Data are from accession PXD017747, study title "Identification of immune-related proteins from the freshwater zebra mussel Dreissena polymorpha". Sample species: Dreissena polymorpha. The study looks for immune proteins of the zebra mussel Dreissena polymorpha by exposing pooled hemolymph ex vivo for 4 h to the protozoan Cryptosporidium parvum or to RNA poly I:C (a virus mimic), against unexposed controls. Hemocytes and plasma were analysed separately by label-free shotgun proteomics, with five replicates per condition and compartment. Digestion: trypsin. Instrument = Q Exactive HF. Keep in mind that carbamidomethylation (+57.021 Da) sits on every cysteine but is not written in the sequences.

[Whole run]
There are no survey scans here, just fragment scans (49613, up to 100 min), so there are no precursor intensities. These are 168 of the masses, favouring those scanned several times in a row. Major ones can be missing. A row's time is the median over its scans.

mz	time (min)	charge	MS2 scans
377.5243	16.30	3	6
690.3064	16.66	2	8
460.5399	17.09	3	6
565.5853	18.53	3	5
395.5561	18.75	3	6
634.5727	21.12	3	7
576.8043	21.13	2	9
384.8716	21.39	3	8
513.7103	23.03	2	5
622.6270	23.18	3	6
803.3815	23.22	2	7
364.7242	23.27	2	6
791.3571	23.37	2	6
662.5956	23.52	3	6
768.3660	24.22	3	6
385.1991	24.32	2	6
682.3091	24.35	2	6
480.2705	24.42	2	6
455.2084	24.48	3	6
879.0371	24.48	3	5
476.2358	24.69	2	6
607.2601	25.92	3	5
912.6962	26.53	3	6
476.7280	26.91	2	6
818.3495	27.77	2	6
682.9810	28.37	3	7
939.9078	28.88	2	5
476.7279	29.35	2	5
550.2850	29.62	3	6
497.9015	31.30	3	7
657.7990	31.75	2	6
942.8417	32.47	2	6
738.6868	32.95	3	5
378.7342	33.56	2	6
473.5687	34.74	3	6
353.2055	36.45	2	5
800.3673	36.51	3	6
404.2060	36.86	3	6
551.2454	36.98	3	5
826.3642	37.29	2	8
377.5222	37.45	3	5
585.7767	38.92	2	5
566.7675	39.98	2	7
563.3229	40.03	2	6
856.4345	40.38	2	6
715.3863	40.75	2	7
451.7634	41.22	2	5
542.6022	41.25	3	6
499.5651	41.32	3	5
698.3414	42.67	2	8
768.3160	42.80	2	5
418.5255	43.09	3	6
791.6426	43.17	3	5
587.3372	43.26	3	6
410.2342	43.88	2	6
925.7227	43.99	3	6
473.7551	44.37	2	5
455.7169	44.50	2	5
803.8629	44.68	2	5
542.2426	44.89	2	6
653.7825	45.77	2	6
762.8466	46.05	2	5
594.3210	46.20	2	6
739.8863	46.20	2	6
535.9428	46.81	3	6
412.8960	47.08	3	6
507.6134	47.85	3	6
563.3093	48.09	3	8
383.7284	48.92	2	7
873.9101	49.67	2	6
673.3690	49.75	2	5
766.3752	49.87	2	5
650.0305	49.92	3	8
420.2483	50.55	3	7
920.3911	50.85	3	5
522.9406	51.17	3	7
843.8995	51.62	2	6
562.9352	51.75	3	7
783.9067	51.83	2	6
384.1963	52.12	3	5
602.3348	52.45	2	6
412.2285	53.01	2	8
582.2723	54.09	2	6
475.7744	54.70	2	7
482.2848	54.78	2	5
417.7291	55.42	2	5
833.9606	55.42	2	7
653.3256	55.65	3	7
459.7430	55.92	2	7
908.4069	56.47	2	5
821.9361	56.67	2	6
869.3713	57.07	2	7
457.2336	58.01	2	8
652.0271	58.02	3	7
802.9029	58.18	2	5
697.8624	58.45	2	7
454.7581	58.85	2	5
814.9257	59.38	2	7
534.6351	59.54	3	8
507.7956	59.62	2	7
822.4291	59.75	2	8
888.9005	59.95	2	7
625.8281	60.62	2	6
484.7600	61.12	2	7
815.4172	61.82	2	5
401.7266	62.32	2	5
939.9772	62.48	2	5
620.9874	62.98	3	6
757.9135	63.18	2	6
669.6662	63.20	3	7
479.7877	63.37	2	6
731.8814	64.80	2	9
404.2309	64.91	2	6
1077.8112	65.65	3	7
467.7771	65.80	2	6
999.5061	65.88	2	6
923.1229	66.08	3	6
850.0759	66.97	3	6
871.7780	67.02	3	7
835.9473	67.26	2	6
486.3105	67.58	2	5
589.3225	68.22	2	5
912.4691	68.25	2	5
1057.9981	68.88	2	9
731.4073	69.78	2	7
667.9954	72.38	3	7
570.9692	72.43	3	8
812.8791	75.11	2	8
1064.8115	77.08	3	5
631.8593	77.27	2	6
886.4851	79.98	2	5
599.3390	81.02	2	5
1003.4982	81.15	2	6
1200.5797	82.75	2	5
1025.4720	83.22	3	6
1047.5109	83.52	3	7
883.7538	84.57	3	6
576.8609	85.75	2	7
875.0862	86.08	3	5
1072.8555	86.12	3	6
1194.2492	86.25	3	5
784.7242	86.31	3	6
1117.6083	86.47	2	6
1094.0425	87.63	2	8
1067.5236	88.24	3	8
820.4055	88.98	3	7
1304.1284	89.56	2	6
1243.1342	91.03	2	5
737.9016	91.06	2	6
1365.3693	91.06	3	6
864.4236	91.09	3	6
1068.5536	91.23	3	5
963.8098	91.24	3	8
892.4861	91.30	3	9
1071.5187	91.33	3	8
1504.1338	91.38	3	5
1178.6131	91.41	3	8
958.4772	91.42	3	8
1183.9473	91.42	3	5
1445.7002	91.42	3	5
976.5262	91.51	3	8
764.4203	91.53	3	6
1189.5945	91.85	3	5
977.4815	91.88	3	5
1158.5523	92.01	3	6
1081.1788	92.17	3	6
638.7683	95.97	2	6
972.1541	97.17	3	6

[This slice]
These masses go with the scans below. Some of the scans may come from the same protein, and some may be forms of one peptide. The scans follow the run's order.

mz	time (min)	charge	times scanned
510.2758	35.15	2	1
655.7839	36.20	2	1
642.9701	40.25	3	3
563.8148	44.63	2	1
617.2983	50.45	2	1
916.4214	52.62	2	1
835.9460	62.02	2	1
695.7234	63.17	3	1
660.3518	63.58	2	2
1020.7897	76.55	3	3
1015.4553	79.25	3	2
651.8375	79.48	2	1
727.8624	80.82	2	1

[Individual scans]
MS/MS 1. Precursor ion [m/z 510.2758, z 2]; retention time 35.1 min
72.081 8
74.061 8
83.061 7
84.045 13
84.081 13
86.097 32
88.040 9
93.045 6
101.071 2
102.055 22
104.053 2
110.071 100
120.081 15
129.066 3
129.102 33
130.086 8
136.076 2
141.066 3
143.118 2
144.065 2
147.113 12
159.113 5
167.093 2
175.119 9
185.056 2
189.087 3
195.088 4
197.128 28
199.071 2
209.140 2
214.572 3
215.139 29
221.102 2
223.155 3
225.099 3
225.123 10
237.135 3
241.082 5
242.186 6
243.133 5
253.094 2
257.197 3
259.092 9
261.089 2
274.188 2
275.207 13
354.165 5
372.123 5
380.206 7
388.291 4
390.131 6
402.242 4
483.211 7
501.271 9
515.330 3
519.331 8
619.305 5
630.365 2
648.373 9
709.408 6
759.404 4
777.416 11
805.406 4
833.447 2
Candidate peptides:
- ELEEMLKK	firm
From: FERM domain-containing protein (DPMN_055454, A0A9D4CQT9)
Interpreted peaks:
y1	147.113
y2	275.207
y3	388.291
y4	519.331
y5	648.373
y6	777.416
b2	243.133
y1-18	129.102
y1-17	130.086
y2-18	257.197
y5-18	630.365
y6-18	759.404
y6-18^2	380.206
b2-18	225.123
b3-18	354.165
b4-18	483.211
a1	102.055
a2	215.139
p-18^2	501.271
int(EEM-18)	372.123
int(EEM)	390.131
immonium E-18	84.045
immonium K-17	84.081
immonium L/I	86.097
immonium M	104.053

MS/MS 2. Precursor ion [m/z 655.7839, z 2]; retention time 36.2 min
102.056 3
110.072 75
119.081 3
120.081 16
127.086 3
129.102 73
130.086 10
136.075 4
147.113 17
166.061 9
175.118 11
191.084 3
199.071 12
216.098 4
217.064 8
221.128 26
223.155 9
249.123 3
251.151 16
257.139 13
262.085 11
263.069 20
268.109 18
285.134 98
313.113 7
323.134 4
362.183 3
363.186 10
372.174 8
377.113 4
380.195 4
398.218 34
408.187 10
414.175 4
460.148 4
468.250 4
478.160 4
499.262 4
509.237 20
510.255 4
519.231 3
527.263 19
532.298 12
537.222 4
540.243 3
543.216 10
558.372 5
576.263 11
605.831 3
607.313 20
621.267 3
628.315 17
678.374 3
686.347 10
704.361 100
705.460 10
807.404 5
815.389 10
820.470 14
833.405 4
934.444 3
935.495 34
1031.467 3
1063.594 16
Candidate peptides:
- M(+15.99)DNTEPPFSEK	firm
From: Elongation factor 1-alpha (DPMN_070061, A0A9D3Z4Q3)
Interpreted peaks:
y1	147.113
y3	363.186
y4	510.255
y5	607.313
y6	704.361
y7	833.405
y8	934.444
b2	263.069
b3	377.113
b4	478.160
y1-18	129.102
y1-17	130.086
y6-18	686.347
y7-18	815.389
y9-17	1031.467
b2-64	199.071
b3-64	313.113
b4-18	460.148
immonium E	102.056
immonium F	120.081

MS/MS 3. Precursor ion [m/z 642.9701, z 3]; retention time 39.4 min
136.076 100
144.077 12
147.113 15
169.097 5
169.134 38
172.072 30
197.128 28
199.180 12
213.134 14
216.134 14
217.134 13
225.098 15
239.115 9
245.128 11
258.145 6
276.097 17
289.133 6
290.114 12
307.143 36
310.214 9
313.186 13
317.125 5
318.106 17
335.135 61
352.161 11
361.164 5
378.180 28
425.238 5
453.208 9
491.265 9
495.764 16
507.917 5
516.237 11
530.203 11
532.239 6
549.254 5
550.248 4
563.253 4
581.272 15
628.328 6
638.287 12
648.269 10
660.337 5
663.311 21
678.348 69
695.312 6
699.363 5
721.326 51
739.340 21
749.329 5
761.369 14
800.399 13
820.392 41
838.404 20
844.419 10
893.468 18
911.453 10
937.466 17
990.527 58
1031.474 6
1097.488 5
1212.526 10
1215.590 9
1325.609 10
Candidate peptides:
- NGYAPVLDCHTAHIACK	firm
From: Elongation factor 1-alpha (DPMN_070061, A0A9D3Z4Q3)
Interpreted peaks:
y1	147.113
y2	307.143
y3	378.180
y4	491.265
y5	628.328
y6	699.363
y7	800.399
y8	937.466
y9	1097.488
y9^2	549.254
y10	1212.526
y11	1325.609
y11^2	663.311
y13^2	761.369
b2	172.072
b3	335.135
y2-18	289.133
y2-17	290.114
b3-18	317.125
b3-17	318.106
a2	144.077
int(PVL)	310.214
int(PVLD)	425.238
immonium Y	136.076

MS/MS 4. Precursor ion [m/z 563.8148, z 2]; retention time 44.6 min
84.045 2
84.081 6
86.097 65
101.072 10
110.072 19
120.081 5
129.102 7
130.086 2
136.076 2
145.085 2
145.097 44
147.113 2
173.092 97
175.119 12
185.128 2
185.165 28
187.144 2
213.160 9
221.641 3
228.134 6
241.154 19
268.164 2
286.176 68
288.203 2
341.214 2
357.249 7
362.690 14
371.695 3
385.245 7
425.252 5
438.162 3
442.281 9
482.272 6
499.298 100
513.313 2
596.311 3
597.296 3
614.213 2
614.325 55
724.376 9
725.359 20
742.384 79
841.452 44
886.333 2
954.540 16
Candidate peptides:
- VLTADNQIPR	tentative
From: Uncharacterized protein (DPMN_153893, A0A9D4FK53), if the peptide is right
Interpreted peaks:
y1	175.119
y4	513.313
y6^2	371.695
b2	213.160
b4	385.245
b7	742.384
y6-18^2	362.690
b6-18	596.311
b6-17	597.296
a2	185.165
a4	357.249
int(LTA-18)	268.164
int(LTA)	286.176
immonium Q-17	84.045
immonium L/I	86.097
immonium Q	101.072

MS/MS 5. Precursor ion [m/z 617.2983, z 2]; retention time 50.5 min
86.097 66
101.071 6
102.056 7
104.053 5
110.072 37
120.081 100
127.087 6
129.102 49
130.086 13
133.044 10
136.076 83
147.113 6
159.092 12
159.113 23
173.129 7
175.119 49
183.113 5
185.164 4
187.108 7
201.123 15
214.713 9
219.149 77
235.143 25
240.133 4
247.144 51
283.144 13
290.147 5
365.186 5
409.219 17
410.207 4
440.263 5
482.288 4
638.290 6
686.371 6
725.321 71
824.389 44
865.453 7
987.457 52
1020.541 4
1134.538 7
Candidate peptides:
- VFYVSNDYAR	firm
From: Phosphatidylinositol-glycan-specific phospholipase D (DPMN_177083, A0A9D4E841)
Interpreted peaks:
y1	175.119
y3	409.219
y5	638.290
y6	725.321
y7	824.389
y8	987.457
b2	247.144
b3	410.207
a2	219.149
int(VS-28)	159.113
int(VS)	187.108
immonium F	120.081
immonium Y	136.076

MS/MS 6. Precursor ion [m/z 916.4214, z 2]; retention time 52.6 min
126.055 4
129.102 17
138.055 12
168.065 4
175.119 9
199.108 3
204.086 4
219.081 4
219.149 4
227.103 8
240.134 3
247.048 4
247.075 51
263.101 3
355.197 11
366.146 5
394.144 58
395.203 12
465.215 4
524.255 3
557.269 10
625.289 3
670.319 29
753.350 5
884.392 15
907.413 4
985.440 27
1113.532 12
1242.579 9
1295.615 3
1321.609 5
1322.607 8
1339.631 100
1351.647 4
Candidate peptides:
- MDFVPEKTMQTEGYR	firm
From: Uncharacterized protein (DPMN_026955, A0A9D4LS11)
Interpreted peaks:
y1	175.119
y3	395.203
y5	625.289
y6	753.350
y7	884.392
y8	985.440
y9	1113.532
y9^2	557.269
y10	1242.579
y11	1339.631
y11^2	670.319
b2	247.075
b3	394.144
y11-18	1321.609
y11-17	1322.607
a2	219.081
a3	366.146
p-18^2	907.413
int(PE-28)	199.108
int(PE)	227.103
int(DF)	263.101
int(PEK)	355.197

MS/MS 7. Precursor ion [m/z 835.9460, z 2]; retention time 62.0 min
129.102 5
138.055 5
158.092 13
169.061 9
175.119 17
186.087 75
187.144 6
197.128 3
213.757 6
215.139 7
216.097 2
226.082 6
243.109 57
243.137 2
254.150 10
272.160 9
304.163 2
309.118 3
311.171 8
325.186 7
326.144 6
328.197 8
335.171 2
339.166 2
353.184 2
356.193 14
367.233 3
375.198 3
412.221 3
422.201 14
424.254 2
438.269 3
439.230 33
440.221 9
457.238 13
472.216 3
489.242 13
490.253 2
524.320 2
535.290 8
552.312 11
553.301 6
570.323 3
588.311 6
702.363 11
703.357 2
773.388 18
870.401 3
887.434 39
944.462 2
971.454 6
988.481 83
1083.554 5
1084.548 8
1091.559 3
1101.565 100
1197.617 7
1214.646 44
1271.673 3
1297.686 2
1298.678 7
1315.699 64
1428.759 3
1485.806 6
Candidate peptides:
- NAGLTILTNANVNAER	fair
Interpreted peaks:
y1	175.119
y2	304.163
y3	375.198
y4	489.242
y5	588.311
y7	773.388
y8	887.434
y9	988.481
y10	1101.565
y11	1214.646
y12	1315.699
y14	1485.806
b2	186.087
b3	243.109
b4	356.193
b5	457.238
b6	570.323
y4-17	472.216
y8-17	870.401
y9-17	971.454
y10-18	1083.554
y10-17	1084.548
y11-17	1197.617
y12-18	1297.686
y12-17	1298.678
b2-17	169.061
b3-17	226.082
b4-17	339.166
b5-18	439.230
b6-18	552.312
b6-17	553.301
a2	158.092
a4	328.197
int(LT-28)	187.144
int(LT-18)	197.128
int(LT)	215.139
int(TN)	216.097
int(GLT-18)	254.150
int(GLT)	272.160

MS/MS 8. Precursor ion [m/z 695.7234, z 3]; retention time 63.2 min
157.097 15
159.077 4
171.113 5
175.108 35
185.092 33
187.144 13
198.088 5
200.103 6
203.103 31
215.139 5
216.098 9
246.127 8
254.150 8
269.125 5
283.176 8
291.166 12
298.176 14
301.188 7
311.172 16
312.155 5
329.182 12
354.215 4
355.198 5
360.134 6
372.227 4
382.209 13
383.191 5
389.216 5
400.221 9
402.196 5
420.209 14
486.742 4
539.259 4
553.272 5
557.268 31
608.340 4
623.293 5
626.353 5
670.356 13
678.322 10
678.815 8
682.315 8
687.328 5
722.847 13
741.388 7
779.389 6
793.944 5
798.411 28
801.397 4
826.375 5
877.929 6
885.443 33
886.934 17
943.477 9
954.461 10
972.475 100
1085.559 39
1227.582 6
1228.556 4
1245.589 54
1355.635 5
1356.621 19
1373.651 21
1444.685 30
Candidate peptides:
- QTVAVGVIKEVTKEVDGQGK	tentative
From: Elongation factor 1-alpha (DPMN_070061, A0A9D3Z4Q3), if the peptide is right
Interpreted peaks:
y4	389.216
y15^2	793.944
b3	329.182
b4	400.221
y9-18	943.477
b3-18	311.172
b3-17	312.155
b4-18	382.209
b4-17	383.191
a3	301.188
a4	372.227
Apparently also in the isolation window: TTLGGTLAQCISSGALHEGSK (3+), giving b2 203.103, y3 291.166, y4 420.209, y5 557.268, y6 670.356, y7 741.388, y8 798.411, y9 885.443, y10 972.475, y11 1085.559, y12 1245.589, y13 1373.651, y14 1444.685

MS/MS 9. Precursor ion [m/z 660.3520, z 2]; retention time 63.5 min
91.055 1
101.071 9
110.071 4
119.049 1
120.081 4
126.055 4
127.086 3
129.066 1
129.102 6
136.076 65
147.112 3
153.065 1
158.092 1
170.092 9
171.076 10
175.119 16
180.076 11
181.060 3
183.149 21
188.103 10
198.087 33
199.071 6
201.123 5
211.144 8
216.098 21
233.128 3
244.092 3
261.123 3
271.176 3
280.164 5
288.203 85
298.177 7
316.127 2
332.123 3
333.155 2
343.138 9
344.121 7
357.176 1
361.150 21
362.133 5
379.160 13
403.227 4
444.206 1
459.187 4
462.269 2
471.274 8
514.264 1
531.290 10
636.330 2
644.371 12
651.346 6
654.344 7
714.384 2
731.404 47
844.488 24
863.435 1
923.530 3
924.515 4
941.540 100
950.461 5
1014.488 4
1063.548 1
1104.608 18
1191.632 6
Candidate peptides:
- QSYPLSIQDIR	firm
From: Uncharacterized protein (DPMN_191779, A0A9D3XZT7)
Interpreted peaks:
y1	175.119
y2	288.203
y3	403.227
y4	531.290
y5	644.371
y6	731.404
y7	844.488
y8	941.540
y8^2	471.274
y9	1104.608
y10	1191.632
b2	216.098
b3	379.160
y1-17	158.092
y2-17	271.176
y4-17	514.264
y6-17	714.384
y8-18	923.530
y8-17	924.515
y8-18^2	462.269
b2-18	198.087
b2-17	199.071
b3-18	361.150
b3-17	362.133
b4-17	459.187
b9-18	1014.488
a1	101.071
a2	188.103
p-18^2	651.346
int(PL-28)	183.149
int(LS)	201.123
int(PL)	211.144
int(YP-28)	233.128
int(QD)	244.092
int(YP)	261.123
int(PLS-18)	280.164
int(PLS)	298.177
int(IQD)	357.176
int(SIQD)	444.206
int(PLSIQD)	654.344
immonium Y	136.076

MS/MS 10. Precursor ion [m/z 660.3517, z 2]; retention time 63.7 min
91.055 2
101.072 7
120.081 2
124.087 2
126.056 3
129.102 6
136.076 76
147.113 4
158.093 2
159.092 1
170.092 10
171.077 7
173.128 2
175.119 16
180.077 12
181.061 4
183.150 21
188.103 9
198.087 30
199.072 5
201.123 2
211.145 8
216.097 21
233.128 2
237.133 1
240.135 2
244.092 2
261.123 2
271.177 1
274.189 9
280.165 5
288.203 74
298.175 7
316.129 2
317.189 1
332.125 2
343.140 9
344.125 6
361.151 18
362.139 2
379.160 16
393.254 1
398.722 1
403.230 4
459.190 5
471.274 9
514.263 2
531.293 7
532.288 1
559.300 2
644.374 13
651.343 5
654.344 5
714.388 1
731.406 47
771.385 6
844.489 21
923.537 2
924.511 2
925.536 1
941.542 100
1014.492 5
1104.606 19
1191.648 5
The same precursor as scan 9 and at about the same time. Shared peaks include scan 9's y4, y5, y6, y7, y8, y8^2, y9 and y10.
Candidate peptides:
- QSYPLSIQDIR	firm
From: Uncharacterized protein (DPMN_191779, A0A9D3XZT7)
Interpreted peaks:
y1	175.119
y2	288.203
y3	403.230
y4	531.293
y5	644.374
y6	731.406
y7	844.489
y8	941.542
y8^2	471.274
y9	1104.606
y10	1191.648
b2	216.097
b3	379.160
y1-17	158.093
y2-17	271.177
y4-17	514.263
y8-18	923.537
y8-17	924.511
b2-18	198.087
b2-17	199.072
b3-18	361.151
b3-17	362.139
b4-17	459.190
b9-18	1014.492
a1	101.072
a2	188.103
p-18^2	651.343
int(LS-28)	173.128
int(PL-28)	183.150
int(LS)	201.123
int(PL)	211.145
int(YP-28)	233.128
int(QD)	244.092
int(YP)	261.123
int(PLS-18)	280.165
int(PLS)	298.175
int(PLSIQD)	654.344
immonium Y	136.076

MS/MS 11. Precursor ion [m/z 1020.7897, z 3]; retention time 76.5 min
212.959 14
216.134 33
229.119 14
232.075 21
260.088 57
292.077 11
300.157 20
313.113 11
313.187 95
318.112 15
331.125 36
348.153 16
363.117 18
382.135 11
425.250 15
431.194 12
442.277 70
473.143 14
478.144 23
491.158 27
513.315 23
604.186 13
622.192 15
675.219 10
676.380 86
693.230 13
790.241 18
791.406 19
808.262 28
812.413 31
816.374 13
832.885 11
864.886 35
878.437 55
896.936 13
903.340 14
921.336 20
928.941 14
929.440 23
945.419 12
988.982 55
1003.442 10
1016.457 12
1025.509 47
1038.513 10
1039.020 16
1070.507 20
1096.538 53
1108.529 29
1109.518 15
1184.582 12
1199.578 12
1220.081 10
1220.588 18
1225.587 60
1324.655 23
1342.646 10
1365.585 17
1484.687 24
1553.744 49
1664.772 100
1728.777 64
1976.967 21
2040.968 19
Candidate peptides:
- SGDACMADLVPSKPM(+15.99)CVEAFSDYAPLGR	firm
From: Elongation factor 1-alpha (DPMN_070061, A0A9D3Z4Q3)
Interpreted peaks:
y4	442.277
y5	513.315
y6	676.380
y7	791.406
y8	878.437
y9	1025.509
y10	1096.538
y11	1225.587
y12	1324.655
y13	1484.687
y14^2	816.374
y15	1728.777
y15^2	864.886
y16^2	928.941
y18	2040.968
y19^2	1070.507
y21^2	1184.582
y22^2	1220.081
b3	260.088
b4	331.125
b5	491.158
b6	622.192
b7	693.230
b8	808.262
b9	921.336
y4-17	425.250
y15-64	1664.772
y16-64^2	896.936
y18-64	1976.967
y19-64^2	1038.513
b4-18	313.113
b5-18	473.143
b6-18	604.186
b7-18	675.219
b8-18	790.241
b9-18	903.340
int(SK)	216.134
int(DL)	229.119
int(AC)	232.075
int(CM)	292.077
int(ADL)	300.157
int(PSK)	313.187
int(MAD)	318.112
int(EAF)	348.153
int(ACM)	363.117
int(MADL)	431.194
int(DACM)	478.144
y16^2+i	929.440
y19-64^2+i	1039.020
y22^2+i	1220.588

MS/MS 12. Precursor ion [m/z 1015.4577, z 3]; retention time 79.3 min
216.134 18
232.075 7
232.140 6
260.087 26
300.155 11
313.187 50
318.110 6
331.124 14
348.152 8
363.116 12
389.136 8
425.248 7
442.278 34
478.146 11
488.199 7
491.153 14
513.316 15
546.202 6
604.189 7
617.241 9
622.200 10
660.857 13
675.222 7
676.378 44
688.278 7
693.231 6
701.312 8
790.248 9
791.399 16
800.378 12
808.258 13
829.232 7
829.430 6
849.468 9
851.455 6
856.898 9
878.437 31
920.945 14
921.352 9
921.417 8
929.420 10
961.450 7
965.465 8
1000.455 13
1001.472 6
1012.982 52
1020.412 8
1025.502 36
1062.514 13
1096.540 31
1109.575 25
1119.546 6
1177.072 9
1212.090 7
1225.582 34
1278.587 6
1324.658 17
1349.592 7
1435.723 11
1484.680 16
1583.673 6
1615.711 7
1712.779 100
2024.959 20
Relative to scan 11, this peptide measures about 16.00 Da lighter. The peaks in common include scan 11's y6, y7, y8, y9, y10, y11, y12 and y13. Shifted by that mass, divided by the ion's charge: scan 11's y15 to 1712.779, y15^2 to 856.898, y16^2 to 920.945, y18 to 2024.959, y19^2 to 1062.514.
Candidate peptides:
- SGDACMADLVPSKPMCVEAFSDYAPLGR	firm
From: Elongation factor 1-alpha (DPMN_070061, A0A9D3Z4Q3)
Interpreted peaks:
y2	232.140
y4	442.278
y5	513.316
y6	676.378
y7	791.399
y8	878.437
y9	1025.502
y10	1096.540
y11	1225.582
y12	1324.658
y13	1484.680
y14	1615.711
y15	1712.779
y15^2	856.898
y16^2	920.945
y18	2024.959
y18^2	1012.982
y19^2	1062.514
y22^2	1212.090
b3	260.087
b4	331.124
b5	491.153
b6	622.200
b7	693.231
b8	808.258
b9	921.352
b10	1020.412
y4-17	425.248
b6-18	604.189
b7-18	675.222
b8-18	790.248
int(SK)	216.134
int(AC)	232.075
int(ADL)	300.155
int(PSK)	313.187
int(MAD)	318.110
int(ACM)	363.116
int(DACM)	478.146
int(PMCV)	488.199
int(PMCVE)	617.241
int(PMCVEA)	688.278
int(PSKPMC)	701.312

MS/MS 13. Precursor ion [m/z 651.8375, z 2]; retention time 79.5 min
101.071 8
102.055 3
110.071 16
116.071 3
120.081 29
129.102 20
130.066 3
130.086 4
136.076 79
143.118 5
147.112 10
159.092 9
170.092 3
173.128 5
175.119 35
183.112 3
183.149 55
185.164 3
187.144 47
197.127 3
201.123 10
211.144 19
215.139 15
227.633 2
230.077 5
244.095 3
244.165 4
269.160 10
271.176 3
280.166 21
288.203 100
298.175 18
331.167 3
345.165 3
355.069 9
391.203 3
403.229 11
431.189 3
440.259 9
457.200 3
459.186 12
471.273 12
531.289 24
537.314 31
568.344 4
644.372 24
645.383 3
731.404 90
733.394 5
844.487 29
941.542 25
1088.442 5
Compared with scan 10, this peptide measures about 17.03 Da lighter. Recurring here: scan 10's y2, y3, y4, y5, y6, y7, y8 and y8^2.
Candidate peptides:
- (-17.03)-QSYPLSIQDIR	firm
From: Uncharacterized protein (DPMN_191779, A0A9D3XZT7)
Interpreted peaks:
y1	175.119
y2	288.203
y3	403.229
y4	531.289
y5	644.372
y6	731.404
y7	844.487
y8	941.542
y8^2	471.273
b4	459.186
y2-17	271.176
a4	431.189
int(LS-28)	173.128
int(LS-18)	183.112
int(PL-28)	183.149
int(LS)	201.123
int(PL)	211.144
int(QD)	244.095
int(PLS-18)	280.166
int(PLS)	298.175
immonium Q	101.071
immonium Y	136.076

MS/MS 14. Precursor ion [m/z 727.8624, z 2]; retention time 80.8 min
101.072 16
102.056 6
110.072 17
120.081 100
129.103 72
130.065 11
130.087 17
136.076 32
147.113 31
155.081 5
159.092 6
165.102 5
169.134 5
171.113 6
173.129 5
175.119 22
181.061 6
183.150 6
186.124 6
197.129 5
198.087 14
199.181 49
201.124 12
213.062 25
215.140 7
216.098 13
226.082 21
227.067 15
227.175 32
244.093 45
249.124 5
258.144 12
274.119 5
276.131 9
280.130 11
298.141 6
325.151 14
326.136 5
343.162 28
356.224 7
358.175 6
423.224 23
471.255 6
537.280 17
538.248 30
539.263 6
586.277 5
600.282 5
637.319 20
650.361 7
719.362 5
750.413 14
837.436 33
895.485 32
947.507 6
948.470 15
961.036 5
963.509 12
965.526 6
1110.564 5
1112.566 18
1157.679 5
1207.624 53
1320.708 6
Candidate peptides:
- QDVFQSIVDFEK	firm
From: Peptidase M3A/M3B catalytic domain-containing protein (DPMN_137529, A0A9D4G236)
Interpreted peaks:
y1	147.113
y3	423.224
y4	538.248
y5	637.319
y7	837.436
y9	1112.566
b2	244.093
b3	343.162
y1-18	129.103
y1-17	130.087
y2-18	258.144
y8-17	948.470
b2-18	226.082
b2-17	227.067
b3-18	325.151
b3-17	326.136
b5-18	600.282
a1	101.072
a2	216.098
int(SI-28)	173.129
int(SI)	201.124
immonium E	102.056
immonium F	120.081

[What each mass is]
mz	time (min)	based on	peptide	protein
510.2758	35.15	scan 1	ELEEMLKK	FERM domain-containing protein (A0A9D4CQT9)
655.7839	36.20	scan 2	M(+15.99)DNTEPPFSEK	Elongation factor 1-alpha (A0A9D3Z4Q3)
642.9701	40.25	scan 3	NGYAPVLDCHTAHIACK	Elongation factor 1-alpha (A0A9D3Z4Q3)
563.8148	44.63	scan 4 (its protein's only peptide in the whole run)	VLTADNQIPR (only a guess)	Uncharacterized protein (A0A9D4FK53), if the peptide is right (rests on one peptide)
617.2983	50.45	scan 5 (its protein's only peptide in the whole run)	VFYVSNDYAR	Phosphatidylinositol-glycan-specific phospholipase D (A0A9D4E841) (rests on one peptide)
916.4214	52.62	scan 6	MDFVPEKTMQTEGYR	Uncharacterized protein (A0A9D4LS11)
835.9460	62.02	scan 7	NAGLTILTNANVNAER (uncertain)	-
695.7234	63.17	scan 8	QTVAVGVIKEVTKEVDGQGK (uncertain)	Elongation factor 1-alpha (A0A9D3Z4Q3), if the peptide is right
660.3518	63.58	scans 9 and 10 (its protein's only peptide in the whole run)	QSYPLSIQDIR	Uncharacterized protein (A0A9D3XZT7) (rests on one peptide)
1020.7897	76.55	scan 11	SGDACMADLVPSKPM(+15.99)CVEAFSDYAPLGR	Elongation factor 1-alpha (A0A9D3Z4Q3)
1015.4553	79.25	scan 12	SGDACMADLVPSKPMCVEAFSDYAPLGR	Elongation factor 1-alpha (A0A9D3Z4Q3)
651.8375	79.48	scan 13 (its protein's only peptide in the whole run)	(-17.03)-QSYPLSIQDIR	Uncharacterized protein (A0A9D3XZT7) (rests on one peptide)
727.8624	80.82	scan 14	QDVFQSIVDFEK	Peptidase M3A/M3B catalytic domain-containing protein (A0A9D4G236)

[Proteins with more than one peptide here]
- Scans 2, 3, 11 and 12: 3 peptides of Elongation factor 1-alpha (DPMN_070061, A0A9D3Z4Q3). These scans cover residues 155-165, 355-371 and 396-423 of its 459 residues. Scan 8 may belong here too.